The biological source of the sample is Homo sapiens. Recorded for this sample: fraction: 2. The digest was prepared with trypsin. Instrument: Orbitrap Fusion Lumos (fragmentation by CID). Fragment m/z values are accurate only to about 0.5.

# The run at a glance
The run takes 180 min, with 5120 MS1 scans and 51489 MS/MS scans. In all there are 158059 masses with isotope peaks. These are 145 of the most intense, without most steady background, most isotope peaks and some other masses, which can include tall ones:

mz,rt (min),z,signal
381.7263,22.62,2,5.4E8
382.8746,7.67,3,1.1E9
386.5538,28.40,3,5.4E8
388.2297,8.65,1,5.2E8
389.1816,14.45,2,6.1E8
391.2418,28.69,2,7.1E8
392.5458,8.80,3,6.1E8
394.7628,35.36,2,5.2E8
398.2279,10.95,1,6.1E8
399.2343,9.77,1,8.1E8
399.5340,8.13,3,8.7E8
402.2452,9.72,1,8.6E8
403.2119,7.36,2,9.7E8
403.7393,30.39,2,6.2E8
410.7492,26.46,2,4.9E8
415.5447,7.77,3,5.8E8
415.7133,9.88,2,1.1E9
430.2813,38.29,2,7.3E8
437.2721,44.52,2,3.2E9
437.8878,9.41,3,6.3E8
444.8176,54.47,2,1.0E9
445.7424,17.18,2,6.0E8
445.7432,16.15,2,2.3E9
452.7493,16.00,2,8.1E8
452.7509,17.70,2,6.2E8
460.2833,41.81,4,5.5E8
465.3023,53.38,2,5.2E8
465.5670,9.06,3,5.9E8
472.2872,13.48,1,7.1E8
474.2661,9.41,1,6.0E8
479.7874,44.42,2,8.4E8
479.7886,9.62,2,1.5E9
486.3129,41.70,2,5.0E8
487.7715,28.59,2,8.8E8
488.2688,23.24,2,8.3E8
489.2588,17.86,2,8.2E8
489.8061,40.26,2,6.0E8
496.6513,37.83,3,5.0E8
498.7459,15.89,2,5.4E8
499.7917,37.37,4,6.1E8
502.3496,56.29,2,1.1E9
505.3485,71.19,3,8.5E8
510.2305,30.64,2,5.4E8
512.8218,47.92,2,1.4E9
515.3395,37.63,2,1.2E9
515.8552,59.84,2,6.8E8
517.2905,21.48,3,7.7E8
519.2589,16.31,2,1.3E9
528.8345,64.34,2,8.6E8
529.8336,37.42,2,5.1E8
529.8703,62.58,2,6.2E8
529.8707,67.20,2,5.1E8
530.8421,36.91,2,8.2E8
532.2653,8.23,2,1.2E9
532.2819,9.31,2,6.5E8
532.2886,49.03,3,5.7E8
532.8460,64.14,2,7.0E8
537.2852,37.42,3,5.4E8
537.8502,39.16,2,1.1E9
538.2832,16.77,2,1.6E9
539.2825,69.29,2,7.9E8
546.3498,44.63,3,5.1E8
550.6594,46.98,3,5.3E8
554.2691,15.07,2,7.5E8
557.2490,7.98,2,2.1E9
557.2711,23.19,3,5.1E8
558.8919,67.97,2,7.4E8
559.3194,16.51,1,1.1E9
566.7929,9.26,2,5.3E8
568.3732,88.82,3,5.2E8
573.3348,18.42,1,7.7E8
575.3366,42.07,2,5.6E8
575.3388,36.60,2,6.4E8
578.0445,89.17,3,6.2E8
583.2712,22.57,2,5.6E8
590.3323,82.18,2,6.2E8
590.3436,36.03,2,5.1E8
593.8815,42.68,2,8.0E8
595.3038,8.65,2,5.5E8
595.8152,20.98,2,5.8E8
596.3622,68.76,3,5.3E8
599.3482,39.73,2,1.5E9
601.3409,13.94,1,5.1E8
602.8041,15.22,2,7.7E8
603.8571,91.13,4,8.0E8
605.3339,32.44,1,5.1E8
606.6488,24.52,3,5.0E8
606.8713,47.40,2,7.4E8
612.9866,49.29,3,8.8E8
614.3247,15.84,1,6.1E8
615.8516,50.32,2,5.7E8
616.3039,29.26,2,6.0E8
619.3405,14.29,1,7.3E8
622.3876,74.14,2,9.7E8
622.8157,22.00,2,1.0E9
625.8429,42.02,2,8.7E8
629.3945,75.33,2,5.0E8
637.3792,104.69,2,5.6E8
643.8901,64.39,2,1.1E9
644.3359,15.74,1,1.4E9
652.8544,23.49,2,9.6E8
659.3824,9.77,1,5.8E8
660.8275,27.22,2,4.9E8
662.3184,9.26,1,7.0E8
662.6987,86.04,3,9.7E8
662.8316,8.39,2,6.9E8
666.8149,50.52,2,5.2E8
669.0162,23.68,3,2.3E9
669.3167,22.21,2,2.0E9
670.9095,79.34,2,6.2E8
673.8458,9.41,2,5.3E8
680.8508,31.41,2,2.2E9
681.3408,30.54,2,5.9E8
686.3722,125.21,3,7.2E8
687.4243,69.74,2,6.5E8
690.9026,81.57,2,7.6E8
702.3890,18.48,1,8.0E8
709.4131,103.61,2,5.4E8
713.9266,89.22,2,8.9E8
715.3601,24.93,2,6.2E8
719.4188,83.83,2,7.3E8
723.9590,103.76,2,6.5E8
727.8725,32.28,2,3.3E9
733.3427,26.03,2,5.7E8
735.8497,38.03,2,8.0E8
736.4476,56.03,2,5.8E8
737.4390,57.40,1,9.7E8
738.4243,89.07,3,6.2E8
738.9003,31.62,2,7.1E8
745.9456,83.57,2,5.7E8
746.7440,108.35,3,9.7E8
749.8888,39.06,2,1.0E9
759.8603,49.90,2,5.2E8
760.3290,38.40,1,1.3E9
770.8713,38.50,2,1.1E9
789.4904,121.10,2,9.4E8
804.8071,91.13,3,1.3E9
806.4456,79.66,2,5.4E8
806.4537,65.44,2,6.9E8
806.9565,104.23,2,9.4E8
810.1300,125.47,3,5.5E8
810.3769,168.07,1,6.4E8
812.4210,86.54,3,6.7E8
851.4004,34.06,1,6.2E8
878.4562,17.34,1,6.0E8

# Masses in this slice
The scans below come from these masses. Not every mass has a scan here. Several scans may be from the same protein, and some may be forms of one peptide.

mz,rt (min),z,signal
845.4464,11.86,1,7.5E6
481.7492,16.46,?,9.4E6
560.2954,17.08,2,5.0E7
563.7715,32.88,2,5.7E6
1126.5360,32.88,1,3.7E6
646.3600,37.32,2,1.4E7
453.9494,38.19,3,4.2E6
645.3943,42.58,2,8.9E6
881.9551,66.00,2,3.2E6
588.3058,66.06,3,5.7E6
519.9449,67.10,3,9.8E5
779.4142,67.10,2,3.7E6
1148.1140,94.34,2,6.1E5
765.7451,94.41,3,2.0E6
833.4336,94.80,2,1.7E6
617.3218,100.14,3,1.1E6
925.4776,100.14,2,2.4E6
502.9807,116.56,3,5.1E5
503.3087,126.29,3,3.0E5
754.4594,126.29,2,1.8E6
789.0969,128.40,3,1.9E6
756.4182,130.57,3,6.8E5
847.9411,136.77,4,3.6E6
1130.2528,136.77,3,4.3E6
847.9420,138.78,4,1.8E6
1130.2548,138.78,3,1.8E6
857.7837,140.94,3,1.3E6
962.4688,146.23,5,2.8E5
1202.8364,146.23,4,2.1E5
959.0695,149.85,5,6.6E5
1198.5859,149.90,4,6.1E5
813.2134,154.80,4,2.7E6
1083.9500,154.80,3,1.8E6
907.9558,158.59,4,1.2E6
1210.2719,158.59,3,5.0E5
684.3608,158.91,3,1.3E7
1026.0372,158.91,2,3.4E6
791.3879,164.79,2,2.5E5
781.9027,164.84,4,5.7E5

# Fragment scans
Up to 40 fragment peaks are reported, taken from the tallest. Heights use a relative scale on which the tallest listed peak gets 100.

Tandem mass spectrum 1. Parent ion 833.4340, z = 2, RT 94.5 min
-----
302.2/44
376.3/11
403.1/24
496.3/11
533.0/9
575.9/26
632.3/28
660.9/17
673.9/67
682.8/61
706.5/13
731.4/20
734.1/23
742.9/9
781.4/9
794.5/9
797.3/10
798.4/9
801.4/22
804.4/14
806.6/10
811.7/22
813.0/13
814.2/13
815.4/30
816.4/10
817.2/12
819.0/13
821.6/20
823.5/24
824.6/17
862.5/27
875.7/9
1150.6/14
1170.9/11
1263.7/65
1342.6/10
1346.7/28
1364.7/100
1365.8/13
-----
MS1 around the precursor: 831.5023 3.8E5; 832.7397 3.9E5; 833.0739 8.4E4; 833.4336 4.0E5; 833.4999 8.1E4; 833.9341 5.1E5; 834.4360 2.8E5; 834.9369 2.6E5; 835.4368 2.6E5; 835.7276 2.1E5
Fragment matches: 302.2: y2, 403.1: y3, 804.4: y7, 496.3: b2, 706.5: b4, 862.5: b6, 1150.6: b9, 575.9: b9++, 1263.7: b10, 632.3: b10++, 1364.7: b11, 682.8: b11++, 731.4: b12++, 1346.7: b11-H2O, 673.9: b11-H2O++, 1365.8: b11 M+1
Proposed peptide: [+229.1629]-HEPIGVC[+57.0215]GAITPW [99%]
Source protein: Retinaldehyde dehydrogenase 3 (ALDH1A3, P47895)

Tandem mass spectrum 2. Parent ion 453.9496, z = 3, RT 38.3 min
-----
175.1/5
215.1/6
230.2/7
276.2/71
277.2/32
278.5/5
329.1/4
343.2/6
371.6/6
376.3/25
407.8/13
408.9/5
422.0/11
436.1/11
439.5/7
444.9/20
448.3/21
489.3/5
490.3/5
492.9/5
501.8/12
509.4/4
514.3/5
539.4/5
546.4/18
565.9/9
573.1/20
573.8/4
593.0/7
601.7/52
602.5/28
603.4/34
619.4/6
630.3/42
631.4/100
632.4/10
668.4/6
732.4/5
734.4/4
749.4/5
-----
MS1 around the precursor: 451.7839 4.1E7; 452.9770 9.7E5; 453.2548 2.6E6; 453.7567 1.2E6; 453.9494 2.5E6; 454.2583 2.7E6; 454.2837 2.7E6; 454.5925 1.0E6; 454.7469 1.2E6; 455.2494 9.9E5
Fragment matches: 376.3: y1, 489.3: y2, 546.4: y3, 509.4: y7++, 407.8: b5++, 436.1: b6++, 492.9: b7++, 539.4: b3-NH3, 668.4: b4-NH3, 448.3: p-H2O+++
Proposed peptide: [+229.1629]-IGREEGLK[+229.1629] [90%]
Source protein: Kidney mitochondrial carrier protein 1 (SLC25A30, Q5SVS4)

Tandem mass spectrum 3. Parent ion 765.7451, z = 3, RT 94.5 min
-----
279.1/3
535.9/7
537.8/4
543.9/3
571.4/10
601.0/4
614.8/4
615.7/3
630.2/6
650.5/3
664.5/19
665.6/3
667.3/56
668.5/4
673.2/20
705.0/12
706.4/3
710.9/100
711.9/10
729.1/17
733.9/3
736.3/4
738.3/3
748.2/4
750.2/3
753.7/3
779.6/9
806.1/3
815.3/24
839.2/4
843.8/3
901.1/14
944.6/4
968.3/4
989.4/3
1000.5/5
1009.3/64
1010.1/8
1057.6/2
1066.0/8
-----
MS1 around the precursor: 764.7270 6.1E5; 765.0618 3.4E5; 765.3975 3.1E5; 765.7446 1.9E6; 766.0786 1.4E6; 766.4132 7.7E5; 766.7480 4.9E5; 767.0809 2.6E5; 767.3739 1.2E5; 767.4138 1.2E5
Fragment matches: 279.1: y2, 667.3: y6, 738.3: y7, 839.2: y8, 968.3: y9, 535.9: b6++, 571.4: b7++, 614.8: b8++, 664.5: b9++, 729.1: b10++, 779.6: b11++, 815.3: b12++, 901.1: b14++, 944.6: b15++, 1009.3: b16++
Proposed peptide: [+229.1629]-K[+229.1629]NGQLAASVETAGDSELF [99%]
Source protein: Fascin (FSCN1, Q16658)

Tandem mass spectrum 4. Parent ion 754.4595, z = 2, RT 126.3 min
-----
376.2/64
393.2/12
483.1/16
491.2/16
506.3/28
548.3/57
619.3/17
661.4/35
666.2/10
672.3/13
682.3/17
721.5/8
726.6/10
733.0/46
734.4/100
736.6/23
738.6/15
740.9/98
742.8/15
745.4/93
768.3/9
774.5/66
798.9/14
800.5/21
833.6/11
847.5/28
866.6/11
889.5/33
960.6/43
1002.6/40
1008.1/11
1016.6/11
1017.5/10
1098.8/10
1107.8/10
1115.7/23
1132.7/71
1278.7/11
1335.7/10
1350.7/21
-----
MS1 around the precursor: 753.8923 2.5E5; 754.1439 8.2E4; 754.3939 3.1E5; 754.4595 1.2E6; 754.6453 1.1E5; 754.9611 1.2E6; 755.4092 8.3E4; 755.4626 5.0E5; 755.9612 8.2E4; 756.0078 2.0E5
Fragment matches: 376.2: y1, 491.2: y2, 548.3: y3, 661.4: y4, 774.5: y5, 889.5: y6, 1002.6: y7, 1115.7: y8, 393.2: b1, 506.3: b2, 619.3: b3, 734.4: b4, 847.5: b5, 960.6: b6, 1132.7: b8, 745.4: p-H2O++
Proposed peptide: [+229.1629]-YILDIIGDK[+229.1629] [99%]
Source protein: Probable JmjC domain-containing histone demethylation protein 2C (JMJD1C, Q15652)

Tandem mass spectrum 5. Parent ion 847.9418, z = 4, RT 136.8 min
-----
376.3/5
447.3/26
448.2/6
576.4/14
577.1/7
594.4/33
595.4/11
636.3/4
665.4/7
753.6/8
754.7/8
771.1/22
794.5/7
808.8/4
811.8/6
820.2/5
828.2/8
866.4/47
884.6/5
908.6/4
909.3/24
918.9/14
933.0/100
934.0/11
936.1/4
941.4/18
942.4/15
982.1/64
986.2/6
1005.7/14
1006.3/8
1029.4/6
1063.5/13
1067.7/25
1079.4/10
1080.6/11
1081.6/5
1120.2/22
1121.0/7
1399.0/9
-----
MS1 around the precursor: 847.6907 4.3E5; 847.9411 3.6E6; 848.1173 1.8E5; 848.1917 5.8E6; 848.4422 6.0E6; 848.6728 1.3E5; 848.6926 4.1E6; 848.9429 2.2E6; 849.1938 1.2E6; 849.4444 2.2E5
Fragment matches: 376.3: y1, 447.3: y2, 594.4: y3, 665.4: y4, 794.5: y5, 771.1: y14+++, 808.8: y15+++, 918.9: y18+++, 986.2: y20+++, 1067.7: y22+++, 636.3: b5, 1079.4: b9, 884.6: b13++, 941.4: b14++, 576.4: y3-H2O or y6++, 448.2: y2 M+1, 595.4: y3 M+1
Proposed peptide: [+42.0106]-M[+15.9949]DEMATTQISK[+229.1629]DELDELK[+229.1629]EAFAK[+229.1629] [55%]; else [+42.0106]-MDEM[+15.9949]ATTQISK[+229.1629]DELDELK[+229.1629]EAFAK[+229.1629] [40%]
Positional isomers that this scan does not fully resolve.
Source protein: Plastin-3 (PLS3, P13797)

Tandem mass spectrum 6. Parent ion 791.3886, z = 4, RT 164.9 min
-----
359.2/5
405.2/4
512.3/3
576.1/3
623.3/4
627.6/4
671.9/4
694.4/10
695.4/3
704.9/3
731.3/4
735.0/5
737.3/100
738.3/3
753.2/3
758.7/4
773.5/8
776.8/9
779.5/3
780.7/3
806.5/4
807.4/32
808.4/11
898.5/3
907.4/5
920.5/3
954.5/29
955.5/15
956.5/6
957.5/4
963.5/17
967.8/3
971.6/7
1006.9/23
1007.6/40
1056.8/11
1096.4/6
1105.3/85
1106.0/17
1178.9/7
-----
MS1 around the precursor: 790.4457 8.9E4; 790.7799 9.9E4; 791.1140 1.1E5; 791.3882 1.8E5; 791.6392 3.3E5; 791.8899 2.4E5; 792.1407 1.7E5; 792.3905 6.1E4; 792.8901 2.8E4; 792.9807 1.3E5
Fragment matches: 405.2: y3, 971.6: y17++, 1006.9: y18++, 1056.8: y19++, 1105.3: y20++, 623.3: b3, 694.4: b4, 807.4: b5, 954.5: b6, 695.4: b4 M+1, 808.4: b5 M+1, 955.5: b6 M+1
Proposed peptide: [+229.1629]-DYDALFPVAEDISLLQQASSVLDETR with a calcium ion in place of two protons (+37.947 Da); the site is not settled [40%]
Source protein: Activating signal cointegrator 1 complex subunit 2 (ASCC2, Q9H1I8), if the peptide is right

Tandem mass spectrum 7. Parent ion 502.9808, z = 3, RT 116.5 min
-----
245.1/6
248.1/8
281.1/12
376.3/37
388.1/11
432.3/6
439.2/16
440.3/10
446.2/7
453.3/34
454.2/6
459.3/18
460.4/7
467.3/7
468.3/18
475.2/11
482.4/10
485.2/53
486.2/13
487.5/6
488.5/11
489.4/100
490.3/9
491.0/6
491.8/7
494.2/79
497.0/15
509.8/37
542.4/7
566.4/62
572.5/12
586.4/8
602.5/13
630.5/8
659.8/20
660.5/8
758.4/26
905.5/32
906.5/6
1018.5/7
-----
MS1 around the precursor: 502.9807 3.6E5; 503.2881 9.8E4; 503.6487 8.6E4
Fragment matches: 376.3: y1, 489.4: y2, 245.1: y2++, 602.5: y3, 758.4: b5, 905.5: b6, 453.3: b6++, 1018.5: b7, 509.8: b7++, 566.4: b8++, 497.0: p-H2O+++, 490.3: y2 M+1, 906.5: b6 M+1
Proposed peptide: [+229.1629]-ISVNDFIIK[+229.1629] [90%]; else [+229.1629]-TQIFPTTIK[+229.1629] [5%]
Different peptides fit this precursor.
Source protein: Dihydrolipoyllysine-residue acetyltransferase component of pyruvate dehydrogenase complex, mitochondrial (DLAT, P10515)

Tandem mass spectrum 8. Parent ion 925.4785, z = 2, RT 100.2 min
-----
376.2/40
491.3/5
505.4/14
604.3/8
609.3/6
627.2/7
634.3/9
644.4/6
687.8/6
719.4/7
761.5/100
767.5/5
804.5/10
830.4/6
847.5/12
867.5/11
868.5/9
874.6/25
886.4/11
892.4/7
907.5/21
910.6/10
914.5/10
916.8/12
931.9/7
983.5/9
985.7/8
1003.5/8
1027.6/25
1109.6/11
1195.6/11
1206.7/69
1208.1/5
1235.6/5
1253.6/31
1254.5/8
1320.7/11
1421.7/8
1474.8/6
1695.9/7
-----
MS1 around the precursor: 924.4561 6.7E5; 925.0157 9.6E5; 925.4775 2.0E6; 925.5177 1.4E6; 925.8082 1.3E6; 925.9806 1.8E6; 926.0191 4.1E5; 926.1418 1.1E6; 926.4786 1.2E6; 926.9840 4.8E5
Fragment matches: 376.2: y1, 505.4: y2, 604.3: y3, 719.4: y4, 847.5: y5, 1109.6: y7, 1206.7: y8, 1320.7: y9, 1421.7: y10, 644.4: b6, 1003.5: b9, 830.4: y5-NH3, 627.2: b6-NH3, 916.8: p-H2O++
Proposed peptide: PLFATNPFDQDVEK[+229.1629] [99%]
Source protein: Signal transducing adapter molecule 1 (STAM, Q92783)

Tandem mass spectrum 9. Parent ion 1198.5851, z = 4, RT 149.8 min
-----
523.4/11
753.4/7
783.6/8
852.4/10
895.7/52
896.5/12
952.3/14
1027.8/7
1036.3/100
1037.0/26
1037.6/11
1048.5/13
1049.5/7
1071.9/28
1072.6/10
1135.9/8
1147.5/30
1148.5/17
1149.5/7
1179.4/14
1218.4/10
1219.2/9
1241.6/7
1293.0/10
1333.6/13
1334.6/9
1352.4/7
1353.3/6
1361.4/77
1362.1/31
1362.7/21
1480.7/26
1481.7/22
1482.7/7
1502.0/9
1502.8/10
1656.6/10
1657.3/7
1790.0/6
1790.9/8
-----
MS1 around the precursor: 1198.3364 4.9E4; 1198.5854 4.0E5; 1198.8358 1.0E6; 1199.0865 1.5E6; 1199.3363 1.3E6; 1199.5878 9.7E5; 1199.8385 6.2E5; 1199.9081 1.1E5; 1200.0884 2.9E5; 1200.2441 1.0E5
Fragment matches: 523.4: y2, 753.4: y4, 1790.0: y13, 895.7: y13++, 952.3: y14++, 1036.3: y16++, 1071.9: y17++, 1135.9: y18++, 1179.4: y19++, 1293.0: y21++, 1656.6: y27++, 852.4: b5, 1048.5: b7, 1147.5: b8, 1333.6: b10, 1480.7: b11, 1218.4: b19++, 1361.4: b22++, 1502.0: b25++, 1049.5: b7 M+1, 1148.5: b8 M+1, 1334.6: b10 M+1, 1481.7: b11 M+1, 1790.9: y13 M+1
Proposed peptide: [+229.1629]-EMDSC[+57.0215]PVVGEFPC[+57.0215]QNDINLSQAPALPQPEVIQNMTEFK[+229.1629] [90%]
Source protein: Insulin-degrading enzyme (IDE, P14735)

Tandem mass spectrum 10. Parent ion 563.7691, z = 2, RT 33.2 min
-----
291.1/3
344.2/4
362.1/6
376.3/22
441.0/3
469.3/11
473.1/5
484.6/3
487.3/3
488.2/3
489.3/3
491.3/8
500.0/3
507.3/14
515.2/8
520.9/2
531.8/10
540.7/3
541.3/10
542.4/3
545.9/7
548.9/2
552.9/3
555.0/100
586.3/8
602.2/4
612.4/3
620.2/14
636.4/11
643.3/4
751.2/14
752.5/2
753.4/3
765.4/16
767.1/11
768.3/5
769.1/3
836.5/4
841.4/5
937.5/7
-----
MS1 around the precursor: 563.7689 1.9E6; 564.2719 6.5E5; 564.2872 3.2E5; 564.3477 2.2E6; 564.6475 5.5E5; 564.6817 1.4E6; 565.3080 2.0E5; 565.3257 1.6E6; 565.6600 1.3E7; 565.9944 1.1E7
Fragment matches: 376.3: y1, 507.3: y2, 636.4: y3, 765.4: y4, 836.5: y5, 937.5: y6, 469.3: y6++, 291.1: b2, 362.1: b3, 491.3: b4, 620.2: b5, 751.2: b6, 489.3: y2-H2O, 344.2: b3-H2O, 473.1: b4-H2O, 602.2: b5-H2O, 555.0: p-H2O++
Proposed peptide: [+42.0106]-M[+15.9949]TAEEMK[+229.1629] [99%]
Source protein: Peptidyl-prolyl cis-trans isomerase FKBP4 (FKBP4, Q02790)

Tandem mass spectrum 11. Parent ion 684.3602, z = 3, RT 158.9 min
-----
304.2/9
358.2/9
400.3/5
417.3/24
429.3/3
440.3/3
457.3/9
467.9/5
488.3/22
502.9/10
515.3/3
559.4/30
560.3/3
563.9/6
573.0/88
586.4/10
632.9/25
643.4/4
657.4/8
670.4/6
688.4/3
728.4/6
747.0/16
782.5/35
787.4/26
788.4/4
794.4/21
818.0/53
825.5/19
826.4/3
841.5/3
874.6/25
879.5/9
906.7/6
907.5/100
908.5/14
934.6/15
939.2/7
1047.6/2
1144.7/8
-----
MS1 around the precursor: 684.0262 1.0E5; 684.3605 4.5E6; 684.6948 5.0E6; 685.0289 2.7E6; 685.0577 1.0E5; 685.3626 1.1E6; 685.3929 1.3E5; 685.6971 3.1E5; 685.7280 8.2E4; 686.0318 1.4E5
Fragment matches: 304.2: y2, 417.3: y3, 488.3: y4, 559.4: y5, 688.4: y6, 787.4: y7, 934.6: y8, 467.9: y8++, 1047.6: y9, 1144.7: y10, 573.0: y10++, 515.3: b3, 643.4: b4, 794.4: b5, 907.5: b6, 502.9: b7++, 632.9: b9++, 747.0: b11++, 782.5: b12++, 818.0: b13++, 874.6: b14++, 939.2: b15++, 670.4: y6-H2O, 563.9: y10-H2O++, 879.5: a6, 560.3: y5 M+1, 788.4: y7 M+1, 908.5: b6 M+1
Proposed peptide: [+229.1629]-GIDQC[+47.9847]IPLFVEAALER [90%]
Source protein: Importin-7 (IPO7, O95373)

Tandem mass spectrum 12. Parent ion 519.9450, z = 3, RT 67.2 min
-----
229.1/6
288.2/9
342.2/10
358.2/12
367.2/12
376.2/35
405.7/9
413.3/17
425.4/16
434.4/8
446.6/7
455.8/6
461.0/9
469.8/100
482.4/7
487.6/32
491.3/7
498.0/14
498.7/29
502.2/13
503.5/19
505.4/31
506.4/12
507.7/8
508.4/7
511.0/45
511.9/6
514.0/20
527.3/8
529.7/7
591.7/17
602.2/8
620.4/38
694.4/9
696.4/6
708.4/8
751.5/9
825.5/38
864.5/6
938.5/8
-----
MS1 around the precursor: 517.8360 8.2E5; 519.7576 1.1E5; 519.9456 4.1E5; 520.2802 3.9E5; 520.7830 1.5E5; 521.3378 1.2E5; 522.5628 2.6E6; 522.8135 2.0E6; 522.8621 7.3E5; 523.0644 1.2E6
Fragment matches: 376.2: y1, 505.4: y2, 620.4: y3, 367.2: y4++, 696.4: b4, 825.5: b5, 413.3: b5++, 938.5: b6, 469.8: b6++, 527.3: b7++, 602.2: y3-H2O, 461.0: b6-H2O++, 358.2: y1-H2O or y4-H2O++, 591.7: b8++ or y8++, 514.0: p-H2O+++, 506.4: y2 M+1
Proposed peptide: [+229.1629]-M[+15.9949]ATFEIDEK[+229.1629] [99%]
Source protein: Insulin-degrading enzyme (IDE, P14735)

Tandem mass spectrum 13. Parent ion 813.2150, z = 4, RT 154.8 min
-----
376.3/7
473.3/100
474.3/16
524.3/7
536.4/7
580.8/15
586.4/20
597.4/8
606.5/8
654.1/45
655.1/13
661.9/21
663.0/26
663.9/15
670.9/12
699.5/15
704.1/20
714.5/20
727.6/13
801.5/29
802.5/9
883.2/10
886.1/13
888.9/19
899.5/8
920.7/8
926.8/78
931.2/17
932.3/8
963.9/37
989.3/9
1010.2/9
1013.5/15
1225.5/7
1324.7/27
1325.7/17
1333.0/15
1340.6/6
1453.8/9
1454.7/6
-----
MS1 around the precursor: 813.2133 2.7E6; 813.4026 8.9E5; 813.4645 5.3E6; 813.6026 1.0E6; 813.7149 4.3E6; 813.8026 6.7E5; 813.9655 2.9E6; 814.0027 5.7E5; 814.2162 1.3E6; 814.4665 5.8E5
Fragment matches: 376.3: y1, 473.3: y2, 586.4: y3, 699.5: y4, 899.5: y6, 963.9: y16++, 1225.5: y21++, 714.5: b5, 801.5: b6, 1013.5: b8, 606.5: b10++, 1324.7: b11, 663.0: b11++, 1333.0: b24++, 931.2: b16-H2O++, 1010.2: b18-H2O++, 474.3: y2 M+1, 802.5: b6 M+1, 1325.7: b11 M+1
Proposed peptide: [+229.1629]-LNSGISPDPTLPQESISASLNSLLLPK[+229.1629] [90%]
Source protein: Flap endonuclease GEN homolog 1 (GEN1, Q17RS7)

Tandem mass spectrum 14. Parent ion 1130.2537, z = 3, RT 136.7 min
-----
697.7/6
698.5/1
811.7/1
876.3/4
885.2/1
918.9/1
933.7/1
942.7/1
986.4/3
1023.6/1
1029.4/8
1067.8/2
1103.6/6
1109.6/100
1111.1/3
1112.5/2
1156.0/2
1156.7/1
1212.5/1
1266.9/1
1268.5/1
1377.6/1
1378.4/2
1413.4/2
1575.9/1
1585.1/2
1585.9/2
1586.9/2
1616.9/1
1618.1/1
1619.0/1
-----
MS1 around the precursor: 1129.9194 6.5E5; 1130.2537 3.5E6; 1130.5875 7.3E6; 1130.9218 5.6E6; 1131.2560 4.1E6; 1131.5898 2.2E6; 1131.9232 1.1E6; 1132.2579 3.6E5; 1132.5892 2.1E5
Fragment matches: 697.7: y8++, 876.3: y11++, 1156.0: y14++
Proposed peptide: [+42.0106]-MDEM[+15.9949]ATTQISK[+229.1629]DELDELK[+229.1629]EAFAK[+229.1629] [50%]; else [+42.0106]-M[+15.9949]DEMATTQISK[+229.1629]DELDELK[+229.1629]EAFAK[+229.1629] [40%]
Positional isomers that this scan does not fully resolve.
Source protein: Plastin-3 (PLS3, P13797)

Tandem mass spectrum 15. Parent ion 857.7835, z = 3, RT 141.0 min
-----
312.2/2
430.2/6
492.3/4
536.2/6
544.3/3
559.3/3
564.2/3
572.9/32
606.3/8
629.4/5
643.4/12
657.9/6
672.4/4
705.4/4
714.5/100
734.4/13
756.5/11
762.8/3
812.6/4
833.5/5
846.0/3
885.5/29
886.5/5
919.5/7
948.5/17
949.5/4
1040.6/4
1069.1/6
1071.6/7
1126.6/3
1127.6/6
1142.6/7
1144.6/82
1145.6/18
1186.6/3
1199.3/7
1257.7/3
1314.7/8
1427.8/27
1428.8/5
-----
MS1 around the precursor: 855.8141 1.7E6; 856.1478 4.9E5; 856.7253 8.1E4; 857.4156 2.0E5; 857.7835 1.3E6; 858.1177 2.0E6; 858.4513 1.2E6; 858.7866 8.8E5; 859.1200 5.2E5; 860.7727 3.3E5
Fragment matches: 492.3: y4, 606.3: y5, 734.4: y6, 833.5: y7, 948.5: y8, 1144.6: y10, 572.9: y10++, 1257.7: y11, 629.4: y11++, 544.3: b3, 643.4: b4, 756.5: b5, 885.5: b6, 1071.6: b7, 1186.6: b8, 1314.7: b9, 1427.8: b10, 714.5: b10++, 812.6: b12++, 919.5: b14++, 1040.6: b16++, 1069.1: b17++, 1142.6: b18++, 1199.3: b19++, 1126.6: y10-H2O, 1127.6: y10-NH3, 705.4: b10-H2O++, 886.5: b6 M+1, 949.5: y8 M+1, 1145.6: y10 M+1, 1428.8: b10 M+1
Proposed peptide: [+229.1629]-NEAVLEWDQLPVDVQNGFIR [99%]
Source protein: Interleukin-6 receptor subunit beta (IL6ST, P40189)

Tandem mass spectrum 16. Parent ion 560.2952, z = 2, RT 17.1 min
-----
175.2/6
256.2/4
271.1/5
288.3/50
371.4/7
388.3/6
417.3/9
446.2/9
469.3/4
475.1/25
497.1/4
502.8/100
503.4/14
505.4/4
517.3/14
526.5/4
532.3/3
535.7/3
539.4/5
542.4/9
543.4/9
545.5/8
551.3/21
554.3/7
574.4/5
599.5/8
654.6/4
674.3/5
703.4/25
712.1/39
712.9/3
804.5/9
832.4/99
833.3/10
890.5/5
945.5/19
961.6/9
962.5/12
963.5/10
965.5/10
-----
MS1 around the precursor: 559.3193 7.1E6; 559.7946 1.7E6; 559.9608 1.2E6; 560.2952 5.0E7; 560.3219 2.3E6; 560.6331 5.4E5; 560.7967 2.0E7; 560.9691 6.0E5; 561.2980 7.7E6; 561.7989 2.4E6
Fragment matches: 175.2: y1, 288.3: y2, 417.3: y3, 674.3: y5, 446.2: b2, 574.4: b3, 703.4: b4, 832.4: b5, 945.5: b6, 804.5: a5, 551.3: p-H2O++, 833.3: b5 M+1
Proposed peptide: [+229.1629]-SEQEELR [95%]
Source protein: Protein KRI1 homolog (KRI1, Q8N9T8)

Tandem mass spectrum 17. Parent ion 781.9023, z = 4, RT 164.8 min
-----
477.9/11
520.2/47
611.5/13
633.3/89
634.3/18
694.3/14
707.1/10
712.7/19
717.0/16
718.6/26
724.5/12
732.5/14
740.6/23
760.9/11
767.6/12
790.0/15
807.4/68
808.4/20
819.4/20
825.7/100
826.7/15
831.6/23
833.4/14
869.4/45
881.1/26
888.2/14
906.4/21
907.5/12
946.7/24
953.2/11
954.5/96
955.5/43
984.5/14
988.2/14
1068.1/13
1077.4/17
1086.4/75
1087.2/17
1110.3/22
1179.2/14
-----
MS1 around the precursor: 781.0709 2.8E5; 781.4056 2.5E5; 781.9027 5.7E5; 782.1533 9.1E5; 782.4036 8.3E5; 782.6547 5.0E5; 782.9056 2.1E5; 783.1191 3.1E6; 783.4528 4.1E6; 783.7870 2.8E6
Fragment matches: 520.2: y4, 633.3: y5, 732.5: y6, 819.4: y7, 906.4: y8, 888.2: y16++, 988.2: y18++, 1086.4: y20++, 694.3: b4, 807.4: b5, 954.5: b6, 833.4: b13++, 946.7: b15++, 1110.3: b18++, 881.1: b14-H2O++, 634.3: y5 M+1, 808.4: b5 M+1, 907.5: y8 M+1, 955.5: b6 M+1
Proposed peptide: [+229.1629]-DYDALFPVAEDISLLQQASSVLDETR [90%]
Source protein: Activating signal cointegrator 1 complex subunit 2 (ASCC2, Q9H1I8)

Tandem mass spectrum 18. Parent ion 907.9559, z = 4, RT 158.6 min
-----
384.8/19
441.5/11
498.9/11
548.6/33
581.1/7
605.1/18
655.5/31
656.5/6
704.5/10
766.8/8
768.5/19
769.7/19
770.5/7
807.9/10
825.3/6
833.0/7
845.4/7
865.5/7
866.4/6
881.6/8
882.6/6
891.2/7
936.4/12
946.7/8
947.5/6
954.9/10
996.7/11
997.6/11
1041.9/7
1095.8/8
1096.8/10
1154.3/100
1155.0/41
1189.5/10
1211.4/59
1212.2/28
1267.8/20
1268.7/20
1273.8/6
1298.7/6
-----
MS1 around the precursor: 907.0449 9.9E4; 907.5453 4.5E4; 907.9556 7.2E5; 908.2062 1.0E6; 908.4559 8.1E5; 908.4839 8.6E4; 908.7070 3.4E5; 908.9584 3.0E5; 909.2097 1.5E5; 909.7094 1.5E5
Fragment matches: 936.4: y8, 946.7: y16++, 1154.3: y20++, 769.7: y20+++, 1211.4: y21++, 807.9: y21+++, 1267.8: y22++, 845.4: y22+++, 655.5: b4, 768.5: b5, 384.8: b5++, 881.6: b6, 441.5: b6++, 996.7: b7, 498.9: b7++, 1095.8: b8, 548.6: b8++, 605.1: b9++, 656.5: b4 M+1
Proposed peptide: [+229.1629]-ALQLILDVLNPETSEDENDRVVVTDDSDER [90%]
Source protein: Myb-binding protein 1A (MYBBP1A, Q9BQG0)

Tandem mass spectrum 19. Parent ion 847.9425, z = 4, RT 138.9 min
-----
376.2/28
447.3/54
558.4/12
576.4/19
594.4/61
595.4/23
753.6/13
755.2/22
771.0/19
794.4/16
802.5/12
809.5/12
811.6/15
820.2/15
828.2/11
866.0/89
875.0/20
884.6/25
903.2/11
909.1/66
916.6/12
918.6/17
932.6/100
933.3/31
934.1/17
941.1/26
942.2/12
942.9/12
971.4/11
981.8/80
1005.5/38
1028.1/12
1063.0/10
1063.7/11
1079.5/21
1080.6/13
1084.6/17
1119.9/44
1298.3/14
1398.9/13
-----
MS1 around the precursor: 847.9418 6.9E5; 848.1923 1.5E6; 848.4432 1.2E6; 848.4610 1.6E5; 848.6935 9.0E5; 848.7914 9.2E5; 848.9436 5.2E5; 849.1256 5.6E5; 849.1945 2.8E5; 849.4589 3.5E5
Fragment matches: 376.2: y1, 447.3: y2, 594.4: y3, 794.4: y5, 755.2: y9++, 933.3: y12++, 771.0: y14+++, 918.6: y18+++, 1079.5: b9, 820.2: b12++, 884.6: b13++, 941.1: b14++, 1063.0: b16++, 1119.9: b17++, 1298.3: b18++, 866.0: b18+++, 909.1: b19+++, 981.8: b21+++, 1005.5: b22+++, 753.6: b11-H2O++, 576.4: y3-H2O or y6++, 811.6: y10++ or b12-NH3++, 932.6: b20+++ or b14-NH3++, 595.4: y3 M+1, 1080.6: b9 M+1
Proposed peptide: [+42.0106]-MDEM[+15.9949]ATTQISK[+229.1629]DELDELK[+229.1629]EAFAK[+229.1629] [55%]; else [+42.0106]-M[+15.9949]DEMATTQISK[+229.1629]DELDELK[+229.1629]EAFAK[+229.1629] [45%]
Positional isomers that this scan does not fully resolve.
Source protein: Plastin-3 (PLS3, P13797)

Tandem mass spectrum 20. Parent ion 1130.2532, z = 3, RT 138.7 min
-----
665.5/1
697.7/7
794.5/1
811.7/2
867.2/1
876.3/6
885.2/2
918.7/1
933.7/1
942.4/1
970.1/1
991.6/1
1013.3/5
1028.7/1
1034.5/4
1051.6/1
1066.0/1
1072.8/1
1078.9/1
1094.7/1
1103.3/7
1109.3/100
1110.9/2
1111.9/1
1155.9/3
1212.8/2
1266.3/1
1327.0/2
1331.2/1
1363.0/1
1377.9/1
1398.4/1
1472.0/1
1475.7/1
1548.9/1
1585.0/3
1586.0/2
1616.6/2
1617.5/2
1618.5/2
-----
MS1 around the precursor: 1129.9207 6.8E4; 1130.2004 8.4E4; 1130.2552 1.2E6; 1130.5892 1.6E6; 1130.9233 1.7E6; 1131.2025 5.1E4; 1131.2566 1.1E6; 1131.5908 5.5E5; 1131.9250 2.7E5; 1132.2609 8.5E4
Fragment matches: 697.7: y8++, 876.3: y11++, 1155.9: y14++, 1034.5: y21+++, 1103.3: y13-H2O++
Proposed peptide: [+42.0106]-MDEM[+15.9949]ATTQISK[+229.1629]DELDELK[+229.1629]EAFAK[+229.1629] [50%]; else [+42.0106]-M[+15.9949]DEMATTQISK[+229.1629]DELDELK[+229.1629]EAFAK[+229.1629] [50%]
Positional isomers that this scan does not fully resolve.
Source protein: Plastin-3 (PLS3, P13797)

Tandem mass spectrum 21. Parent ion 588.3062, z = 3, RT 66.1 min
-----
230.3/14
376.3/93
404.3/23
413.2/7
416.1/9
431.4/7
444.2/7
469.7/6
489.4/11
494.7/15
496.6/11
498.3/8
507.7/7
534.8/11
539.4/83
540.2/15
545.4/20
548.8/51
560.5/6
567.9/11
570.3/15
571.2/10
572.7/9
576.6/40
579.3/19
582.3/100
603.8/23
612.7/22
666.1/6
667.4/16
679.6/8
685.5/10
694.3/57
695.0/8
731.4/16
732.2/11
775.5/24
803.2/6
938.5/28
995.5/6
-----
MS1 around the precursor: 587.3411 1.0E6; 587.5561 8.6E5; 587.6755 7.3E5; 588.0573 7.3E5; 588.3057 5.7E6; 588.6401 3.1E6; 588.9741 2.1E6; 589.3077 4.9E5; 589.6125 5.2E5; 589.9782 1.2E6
Fragment matches: 376.3: y1, 539.4: y2, 667.4: y3, 413.2: y5++, 494.7: y6++, 775.5: b4, 938.5: b5, 469.7: b5++, 995.5: b6, 498.3: b6++, 548.8: b7++, 612.7: b8++, 694.3: b9++, 404.3: y5-H2O++, 489.4: b6-H2O++, 603.8: b8-H2O++, 685.5: b9-H2O++, 582.3: p-H2O+++, 540.2: y2 M+1
Proposed peptide: [+229.1629]-TEEWYGTQYK[+229.1629] [99%]
Source protein: Insulin-degrading enzyme (IDE, P14735)

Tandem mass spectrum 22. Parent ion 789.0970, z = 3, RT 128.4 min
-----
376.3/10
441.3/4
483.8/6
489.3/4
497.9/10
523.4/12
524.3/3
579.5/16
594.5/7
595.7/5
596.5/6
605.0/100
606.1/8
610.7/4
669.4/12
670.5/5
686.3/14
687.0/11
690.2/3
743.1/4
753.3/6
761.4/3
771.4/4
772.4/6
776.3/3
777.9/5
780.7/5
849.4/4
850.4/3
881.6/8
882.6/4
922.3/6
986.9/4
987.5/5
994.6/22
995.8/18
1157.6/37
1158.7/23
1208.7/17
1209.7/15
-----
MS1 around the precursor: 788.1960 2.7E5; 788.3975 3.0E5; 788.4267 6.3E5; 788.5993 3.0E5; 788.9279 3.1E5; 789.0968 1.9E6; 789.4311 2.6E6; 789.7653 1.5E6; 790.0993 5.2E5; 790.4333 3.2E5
Fragment matches: 376.3: y1, 523.4: y2, 594.5: y3, 1208.7: y8, 605.0: y8++, 686.3: y9++, 743.1: y10++, 669.4: b4, 881.6: b6, 994.6: b7, 497.9: b7++, 1157.6: b8, 579.5: b8++, 524.3: y2 M+1, 670.5: b4 M+1, 882.6: b6 M+1, 1158.7: b8 M+1, 1209.7: y8 M+1
Proposed peptide: [+229.1629]-VVIQPDIYPGNC[+57.0215]WAFK[+229.1629] [99%]
Source protein: SUN domain-containing protein 1 (SUN1, O94901)

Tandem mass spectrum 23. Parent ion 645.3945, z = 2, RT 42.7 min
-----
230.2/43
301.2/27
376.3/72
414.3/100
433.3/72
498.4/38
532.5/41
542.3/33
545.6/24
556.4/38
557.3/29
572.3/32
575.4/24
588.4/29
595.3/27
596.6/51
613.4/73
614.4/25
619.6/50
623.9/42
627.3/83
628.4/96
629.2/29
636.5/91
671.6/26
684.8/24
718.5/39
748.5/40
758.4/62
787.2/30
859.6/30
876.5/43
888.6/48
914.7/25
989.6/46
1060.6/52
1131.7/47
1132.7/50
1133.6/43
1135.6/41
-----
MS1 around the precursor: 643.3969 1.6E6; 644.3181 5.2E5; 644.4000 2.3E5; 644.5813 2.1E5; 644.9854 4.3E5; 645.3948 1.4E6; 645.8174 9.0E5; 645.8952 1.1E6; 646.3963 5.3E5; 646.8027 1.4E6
Fragment matches: 376.3: y1, 433.3: y2, 532.5: y3, 748.5: y5, 876.5: y6, 989.6: y7, 301.2: b1, 414.3: b2, 542.3: b3, 671.6: b4, 758.4: b5, 914.7: b7, 636.5: p-H2O++
Proposed peptide: [+229.1629]-AIQESVGK[+229.1629] [99%]
Source protein: Caspase recruitment domain-containing protein 10 (CARD10, Q9BWT7)

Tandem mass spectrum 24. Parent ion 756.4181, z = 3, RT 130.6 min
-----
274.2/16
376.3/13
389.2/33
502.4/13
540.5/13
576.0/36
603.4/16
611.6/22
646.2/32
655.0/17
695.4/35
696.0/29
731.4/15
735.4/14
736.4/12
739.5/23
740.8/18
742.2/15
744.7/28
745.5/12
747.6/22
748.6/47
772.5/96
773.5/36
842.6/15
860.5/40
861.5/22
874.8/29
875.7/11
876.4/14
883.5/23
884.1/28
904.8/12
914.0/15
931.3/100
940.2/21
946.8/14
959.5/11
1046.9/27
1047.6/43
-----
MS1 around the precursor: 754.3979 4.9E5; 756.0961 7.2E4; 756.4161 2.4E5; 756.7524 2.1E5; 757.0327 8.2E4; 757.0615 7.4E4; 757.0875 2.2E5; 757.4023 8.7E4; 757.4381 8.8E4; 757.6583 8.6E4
Fragment matches: 274.2: y2, 389.2: y3, 502.4: y4, 603.4: y5, 731.4: y6, 860.5: y7, 959.5: y8, 748.6: y14++, 772.5: b5, 540.5: b8++, 576.0: b9++, 611.6: b10++, 655.0: b11++, 883.5: b15++, 940.2: b16++, 842.6: y7-H2O, 739.5: y14-H2O++, 646.2: b11-H2O++, 695.4: b12-H2O++, 931.3: b16-H2O++, 773.5: b5 M+1, 861.5: y7 M+1
Proposed peptide: [+229.1629]-TVDNIPPLAASVEQTLDVR [99%]
Source protein: E3 ubiquitin-protein ligase Topors (TOPORS, Q9NS56)

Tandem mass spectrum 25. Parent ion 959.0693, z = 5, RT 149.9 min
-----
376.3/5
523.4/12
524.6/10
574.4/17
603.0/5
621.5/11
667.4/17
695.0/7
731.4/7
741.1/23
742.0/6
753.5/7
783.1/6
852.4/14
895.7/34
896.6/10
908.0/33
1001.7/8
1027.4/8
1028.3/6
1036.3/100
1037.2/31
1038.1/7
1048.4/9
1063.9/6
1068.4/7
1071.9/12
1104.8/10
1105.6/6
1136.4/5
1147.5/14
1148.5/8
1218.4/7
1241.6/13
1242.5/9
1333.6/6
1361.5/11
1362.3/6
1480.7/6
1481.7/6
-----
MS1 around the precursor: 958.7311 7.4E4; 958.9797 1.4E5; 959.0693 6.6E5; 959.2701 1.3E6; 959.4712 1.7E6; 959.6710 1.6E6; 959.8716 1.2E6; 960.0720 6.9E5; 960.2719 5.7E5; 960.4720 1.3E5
The same neutral mass as scan 9, at another charge and at about the same time. The peaks in common include that scan's b11, b19++, b22++, y2, y4, y13++, y16++ and y17++.
Fragment matches: 376.3: y1, 523.4: y2, 753.5: y4, 783.1: y11++, 895.7: y13++, 1036.3: y16++, 1071.9: y17++, 852.4: b5, 1048.4: b7, 1147.5: b8, 574.4: b8++, 1333.6: b10, 667.4: b10++, 1480.7: b11, 741.1: b11++, 1104.8: b17++, 1218.4: b19++, 1361.5: b22++, 1148.5: b8 M+1, 1481.7: b11 M+1
Proposed peptide: [+229.1629]-EMDSC[+57.0215]PVVGEFPC[+57.0215]QNDINLSQAPALPQPEVIQNMTEFK[+229.1629] [90%]
Source protein: Insulin-degrading enzyme (IDE, P14735)

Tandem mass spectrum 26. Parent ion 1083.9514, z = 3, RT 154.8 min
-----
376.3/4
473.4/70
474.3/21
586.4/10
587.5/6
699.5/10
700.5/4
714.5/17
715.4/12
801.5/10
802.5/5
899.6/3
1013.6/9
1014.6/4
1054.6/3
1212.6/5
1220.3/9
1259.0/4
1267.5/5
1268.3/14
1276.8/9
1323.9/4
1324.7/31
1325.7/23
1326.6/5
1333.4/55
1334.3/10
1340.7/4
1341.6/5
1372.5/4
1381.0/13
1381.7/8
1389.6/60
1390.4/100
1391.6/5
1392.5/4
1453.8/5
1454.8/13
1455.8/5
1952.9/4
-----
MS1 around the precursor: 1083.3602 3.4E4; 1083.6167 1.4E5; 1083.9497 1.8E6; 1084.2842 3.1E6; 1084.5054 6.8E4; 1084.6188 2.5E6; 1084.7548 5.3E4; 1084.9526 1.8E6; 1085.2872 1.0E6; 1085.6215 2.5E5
Same neutral mass as scan 13, in a different charge state and at about the same time. Recurring here: that scan's b5, b6, b11, y1, y2, y3, y4 and y6.
Fragment matches: 376.3: y1, 473.4: y2, 586.4: y3, 699.5: y4, 899.6: y6, 1454.8: y26++, 714.5: b5, 801.5: b6, 1324.7: b11, 1389.6: b25++, 1267.5: b23-H2O++, 1323.9: b24-H2O++, 1013.6: b8 or y7, 474.3: y2 M+1, 700.5: y4 M+1, 802.5: b6 M+1, 1325.7: b11 M+1
Proposed peptide: [+229.1629]-LNSGISPDPTLPQESISASLNSLLLPK[+229.1629] [90%]
Source protein: Flap endonuclease GEN homolog 1 (GEN1, Q17RS7)

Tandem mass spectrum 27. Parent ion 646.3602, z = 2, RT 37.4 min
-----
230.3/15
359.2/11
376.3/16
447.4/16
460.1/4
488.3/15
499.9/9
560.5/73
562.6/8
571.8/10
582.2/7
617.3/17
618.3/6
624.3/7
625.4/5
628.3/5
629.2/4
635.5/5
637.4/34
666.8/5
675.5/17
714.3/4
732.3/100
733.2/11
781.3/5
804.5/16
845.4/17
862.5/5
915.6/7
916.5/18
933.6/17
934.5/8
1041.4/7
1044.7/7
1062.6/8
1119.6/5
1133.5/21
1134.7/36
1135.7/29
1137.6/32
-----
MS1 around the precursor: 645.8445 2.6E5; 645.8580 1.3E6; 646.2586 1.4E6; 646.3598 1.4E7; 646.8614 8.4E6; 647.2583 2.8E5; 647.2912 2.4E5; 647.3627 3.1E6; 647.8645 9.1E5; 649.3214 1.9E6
Fragment matches: 376.3: y1, 447.4: y2, 560.5: y3, 675.5: y4, 804.5: y5, 933.6: y6, 359.2: b1, 488.3: b2, 617.3: b3, 732.3: b4, 845.4: b5, 916.5: b6, 915.6: y6-H2O, 714.3: b4-H2O, 637.4: p-H2O++, 618.3: b3 M+1, 733.2: b4 M+1, 934.5: y6 M+1
Proposed peptide: [+229.1629]-EEEDLAK[+229.1629] [99%]
Source protein: Signal transducing adapter molecule 1 (STAM, Q92783)

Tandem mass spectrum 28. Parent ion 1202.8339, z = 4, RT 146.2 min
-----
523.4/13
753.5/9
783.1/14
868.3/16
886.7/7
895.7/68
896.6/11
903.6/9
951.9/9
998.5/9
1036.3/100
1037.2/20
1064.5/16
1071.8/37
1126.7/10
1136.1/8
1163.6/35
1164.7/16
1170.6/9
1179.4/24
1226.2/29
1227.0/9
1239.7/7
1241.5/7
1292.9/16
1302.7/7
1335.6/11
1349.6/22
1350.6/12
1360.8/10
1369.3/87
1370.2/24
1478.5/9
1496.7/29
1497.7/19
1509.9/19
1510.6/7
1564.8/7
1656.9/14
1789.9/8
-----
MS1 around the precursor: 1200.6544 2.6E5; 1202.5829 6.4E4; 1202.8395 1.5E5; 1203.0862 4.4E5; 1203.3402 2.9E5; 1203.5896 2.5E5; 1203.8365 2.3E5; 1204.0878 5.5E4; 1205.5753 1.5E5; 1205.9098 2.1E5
Fragment matches: 523.4: y2, 753.5: y4, 998.5: y6, 1126.7: y7, 1239.7: y8, 1564.8: y11, 783.1: y11++, 1789.9: y13, 895.7: y13++, 1036.3: y16++, 1071.8: y17++, 1179.4: y19++, 1292.9: y21++, 868.3: b5, 1064.5: b7, 1163.6: b8, 1349.6: b10, 1496.7: b11, 1226.2: b19++, 1369.3: b22++, 1509.9: b25++, 886.7: y13-H2O++, 1164.7: b8 M+1, 1350.6: b10 M+1, 1497.7: b11 M+1
Proposed peptide: [+229.1629]-EM[+15.9949]DSC[+57.0215]PVVGEFPC[+57.0215]QNDINLSQAPALPQPEVIQNMTEFK[+229.1629] at M+1 [85%]
Source protein: Insulin-degrading enzyme (IDE, P14735)

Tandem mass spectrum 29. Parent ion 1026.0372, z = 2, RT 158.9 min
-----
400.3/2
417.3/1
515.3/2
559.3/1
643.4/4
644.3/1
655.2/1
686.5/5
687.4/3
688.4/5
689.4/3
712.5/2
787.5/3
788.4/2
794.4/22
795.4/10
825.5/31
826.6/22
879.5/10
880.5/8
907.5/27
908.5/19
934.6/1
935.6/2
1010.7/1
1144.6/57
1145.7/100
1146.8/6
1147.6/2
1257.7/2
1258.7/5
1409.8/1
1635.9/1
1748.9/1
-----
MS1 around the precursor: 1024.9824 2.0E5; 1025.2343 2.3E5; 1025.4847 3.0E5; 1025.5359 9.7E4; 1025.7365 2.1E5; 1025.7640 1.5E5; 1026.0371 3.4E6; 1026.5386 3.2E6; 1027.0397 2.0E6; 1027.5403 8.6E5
Same neutral mass as scan 11, at another charge and at about the same time. The peaks in common include that scan's b4, b5, b6, y3, y5, y6, y7 and y10.
Fragment matches: 417.3: y3, 559.3: y5, 688.4: y6, 787.5: y7, 1144.6: y10, 1257.7: y11, 515.3: b3, 643.4: b4, 794.4: b5, 907.5: b6, 879.5: a6, 644.3: b4 M+1, 795.4: b5 M+1, 908.5: b6 M+1
Proposed peptide: [+229.1629]-GIDQC[+47.9847]IPLFVEAALER [90%]
Source protein: Importin-7 (IPO7, O95373)

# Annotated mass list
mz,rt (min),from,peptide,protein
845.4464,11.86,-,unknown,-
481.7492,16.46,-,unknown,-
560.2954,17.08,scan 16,[+229.1629]-SEQEELR,KRI1
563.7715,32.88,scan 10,[+42.0106]-M[+15.9949]TAEEMK[+229.1629],FKBP4
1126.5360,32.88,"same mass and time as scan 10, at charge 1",[+42.0106]-M[+15.9949]TAEEMK[+229.1629],FKBP4
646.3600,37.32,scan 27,[+229.1629]-EEEDLAK[+229.1629],STAM
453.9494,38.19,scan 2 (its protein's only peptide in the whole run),[+229.1629]-IGREEGLK[+229.1629],SLC25A30 (rests on one peptide)
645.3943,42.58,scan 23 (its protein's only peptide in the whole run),[+229.1629]-AIQESVGK[+229.1629],CARD10 (rests on one peptide)
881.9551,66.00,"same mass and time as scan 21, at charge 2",[+229.1629]-TEEWYGTQYK[+229.1629],IDE
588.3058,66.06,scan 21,[+229.1629]-TEEWYGTQYK[+229.1629],IDE
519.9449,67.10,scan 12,[+229.1629]-M[+15.9949]ATFEIDEK[+229.1629],IDE
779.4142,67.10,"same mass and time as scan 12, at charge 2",[+229.1629]-M[+15.9949]ATFEIDEK[+229.1629],IDE
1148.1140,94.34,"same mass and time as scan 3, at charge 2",[+229.1629]-K[+229.1629]NGQLAASVETAGDSELF,FSCN1
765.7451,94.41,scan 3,[+229.1629]-K[+229.1629]NGQLAASVETAGDSELF,FSCN1
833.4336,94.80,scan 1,[+229.1629]-HEPIGVC[+57.0215]GAITPW,ALDH1A3
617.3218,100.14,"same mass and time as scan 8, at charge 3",PLFATNPFDQDVEK[+229.1629],STAM
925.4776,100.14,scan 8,PLFATNPFDQDVEK[+229.1629],STAM
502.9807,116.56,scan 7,[+229.1629]-ISVNDFIIK[+229.1629],DLAT
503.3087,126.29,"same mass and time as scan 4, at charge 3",[+229.1629]-YILDIIGDK[+229.1629],JMJD1C
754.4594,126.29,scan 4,[+229.1629]-YILDIIGDK[+229.1629],JMJD1C
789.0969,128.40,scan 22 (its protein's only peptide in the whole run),[+229.1629]-VVIQPDIYPGNC[+57.0215]WAFK[+229.1629],SUN1 (rests on one peptide)
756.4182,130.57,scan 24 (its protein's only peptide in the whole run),[+229.1629]-TVDNIPPLAASVEQTLDVR,TOPORS (rests on one peptide)
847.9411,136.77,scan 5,[+42.0106]-M[+15.9949]DEMATTQISK[+229.1629]DELDELK[+229.1629]EAFAK[+229.1629] (site uncertain),PLS3
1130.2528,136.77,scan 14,[+42.0106]-MDEM[+15.9949]ATTQISK[+229.1629]DELDELK[+229.1629]EAFAK[+229.1629] (site uncertain),PLS3
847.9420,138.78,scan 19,[+42.0106]-MDEM[+15.9949]ATTQISK[+229.1629]DELDELK[+229.1629]EAFAK[+229.1629] (site uncertain),PLS3
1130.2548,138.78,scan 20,[+42.0106]-MDEM[+15.9949]ATTQISK[+229.1629]DELDELK[+229.1629]EAFAK[+229.1629] (site uncertain),PLS3
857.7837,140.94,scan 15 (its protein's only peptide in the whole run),[+229.1629]-NEAVLEWDQLPVDVQNGFIR,IL6ST (rests on one peptide)
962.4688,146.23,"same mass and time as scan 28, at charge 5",[+229.1629]-EM[+15.9949]DSC[+57.0215]PVVGEFPC[+57.0215]QNDINLSQAPALPQPEVIQNMTEFK[+229.1629] at M+1,IDE
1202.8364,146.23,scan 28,[+229.1629]-EM[+15.9949]DSC[+57.0215]PVVGEFPC[+57.0215]QNDINLSQAPALPQPEVIQNMTEFK[+229.1629] at M+1,IDE
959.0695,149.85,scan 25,[+229.1629]-EMDSC[+57.0215]PVVGEFPC[+57.0215]QNDINLSQAPALPQPEVIQNMTEFK[+229.1629],IDE
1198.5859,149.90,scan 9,[+229.1629]-EMDSC[+57.0215]PVVGEFPC[+57.0215]QNDINLSQAPALPQPEVIQNMTEFK[+229.1629],IDE
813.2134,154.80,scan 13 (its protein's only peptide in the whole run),[+229.1629]-LNSGISPDPTLPQESISASLNSLLLPK[+229.1629],GEN1 (rests on one peptide)
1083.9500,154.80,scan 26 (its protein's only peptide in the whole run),[+229.1629]-LNSGISPDPTLPQESISASLNSLLLPK[+229.1629],GEN1 (rests on one peptide)
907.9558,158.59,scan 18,[+229.1629]-ALQLILDVLNPETSEDENDRVVVTDDSDER,MYBBP1A
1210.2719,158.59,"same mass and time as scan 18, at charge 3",[+229.1629]-ALQLILDVLNPETSEDENDRVVVTDDSDER,MYBBP1A
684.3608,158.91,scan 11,[+229.1629]-GIDQC[+47.9847]IPLFVEAALER,IPO7
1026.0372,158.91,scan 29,[+229.1629]-GIDQC[+47.9847]IPLFVEAALER,IPO7
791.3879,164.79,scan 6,"[+229.1629]-DYDALFPVAEDISLLQQASSVLDETR, carrying a calcium ion in place of two protons (+37.947 Da) at an undetermined site (only a guess)","ASCC2, if the peptide is right"
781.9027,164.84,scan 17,[+229.1629]-DYDALFPVAEDISLLQQASSVLDETR,ASCC2

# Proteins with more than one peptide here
- Scans 8 and 27: 2 peptides of Signal transducing adapter molecule 1 (STAM, Q92783). These scans cover residues 2-15 and 172-178 of its 540 residues.
- Scans 9, 12, 21, 25 and 28: 3 peptides of Insulin-degrading enzyme (IDE, P14735). These scans cover residues 492-501, 649-657 and 962-999 of its 1019 residues.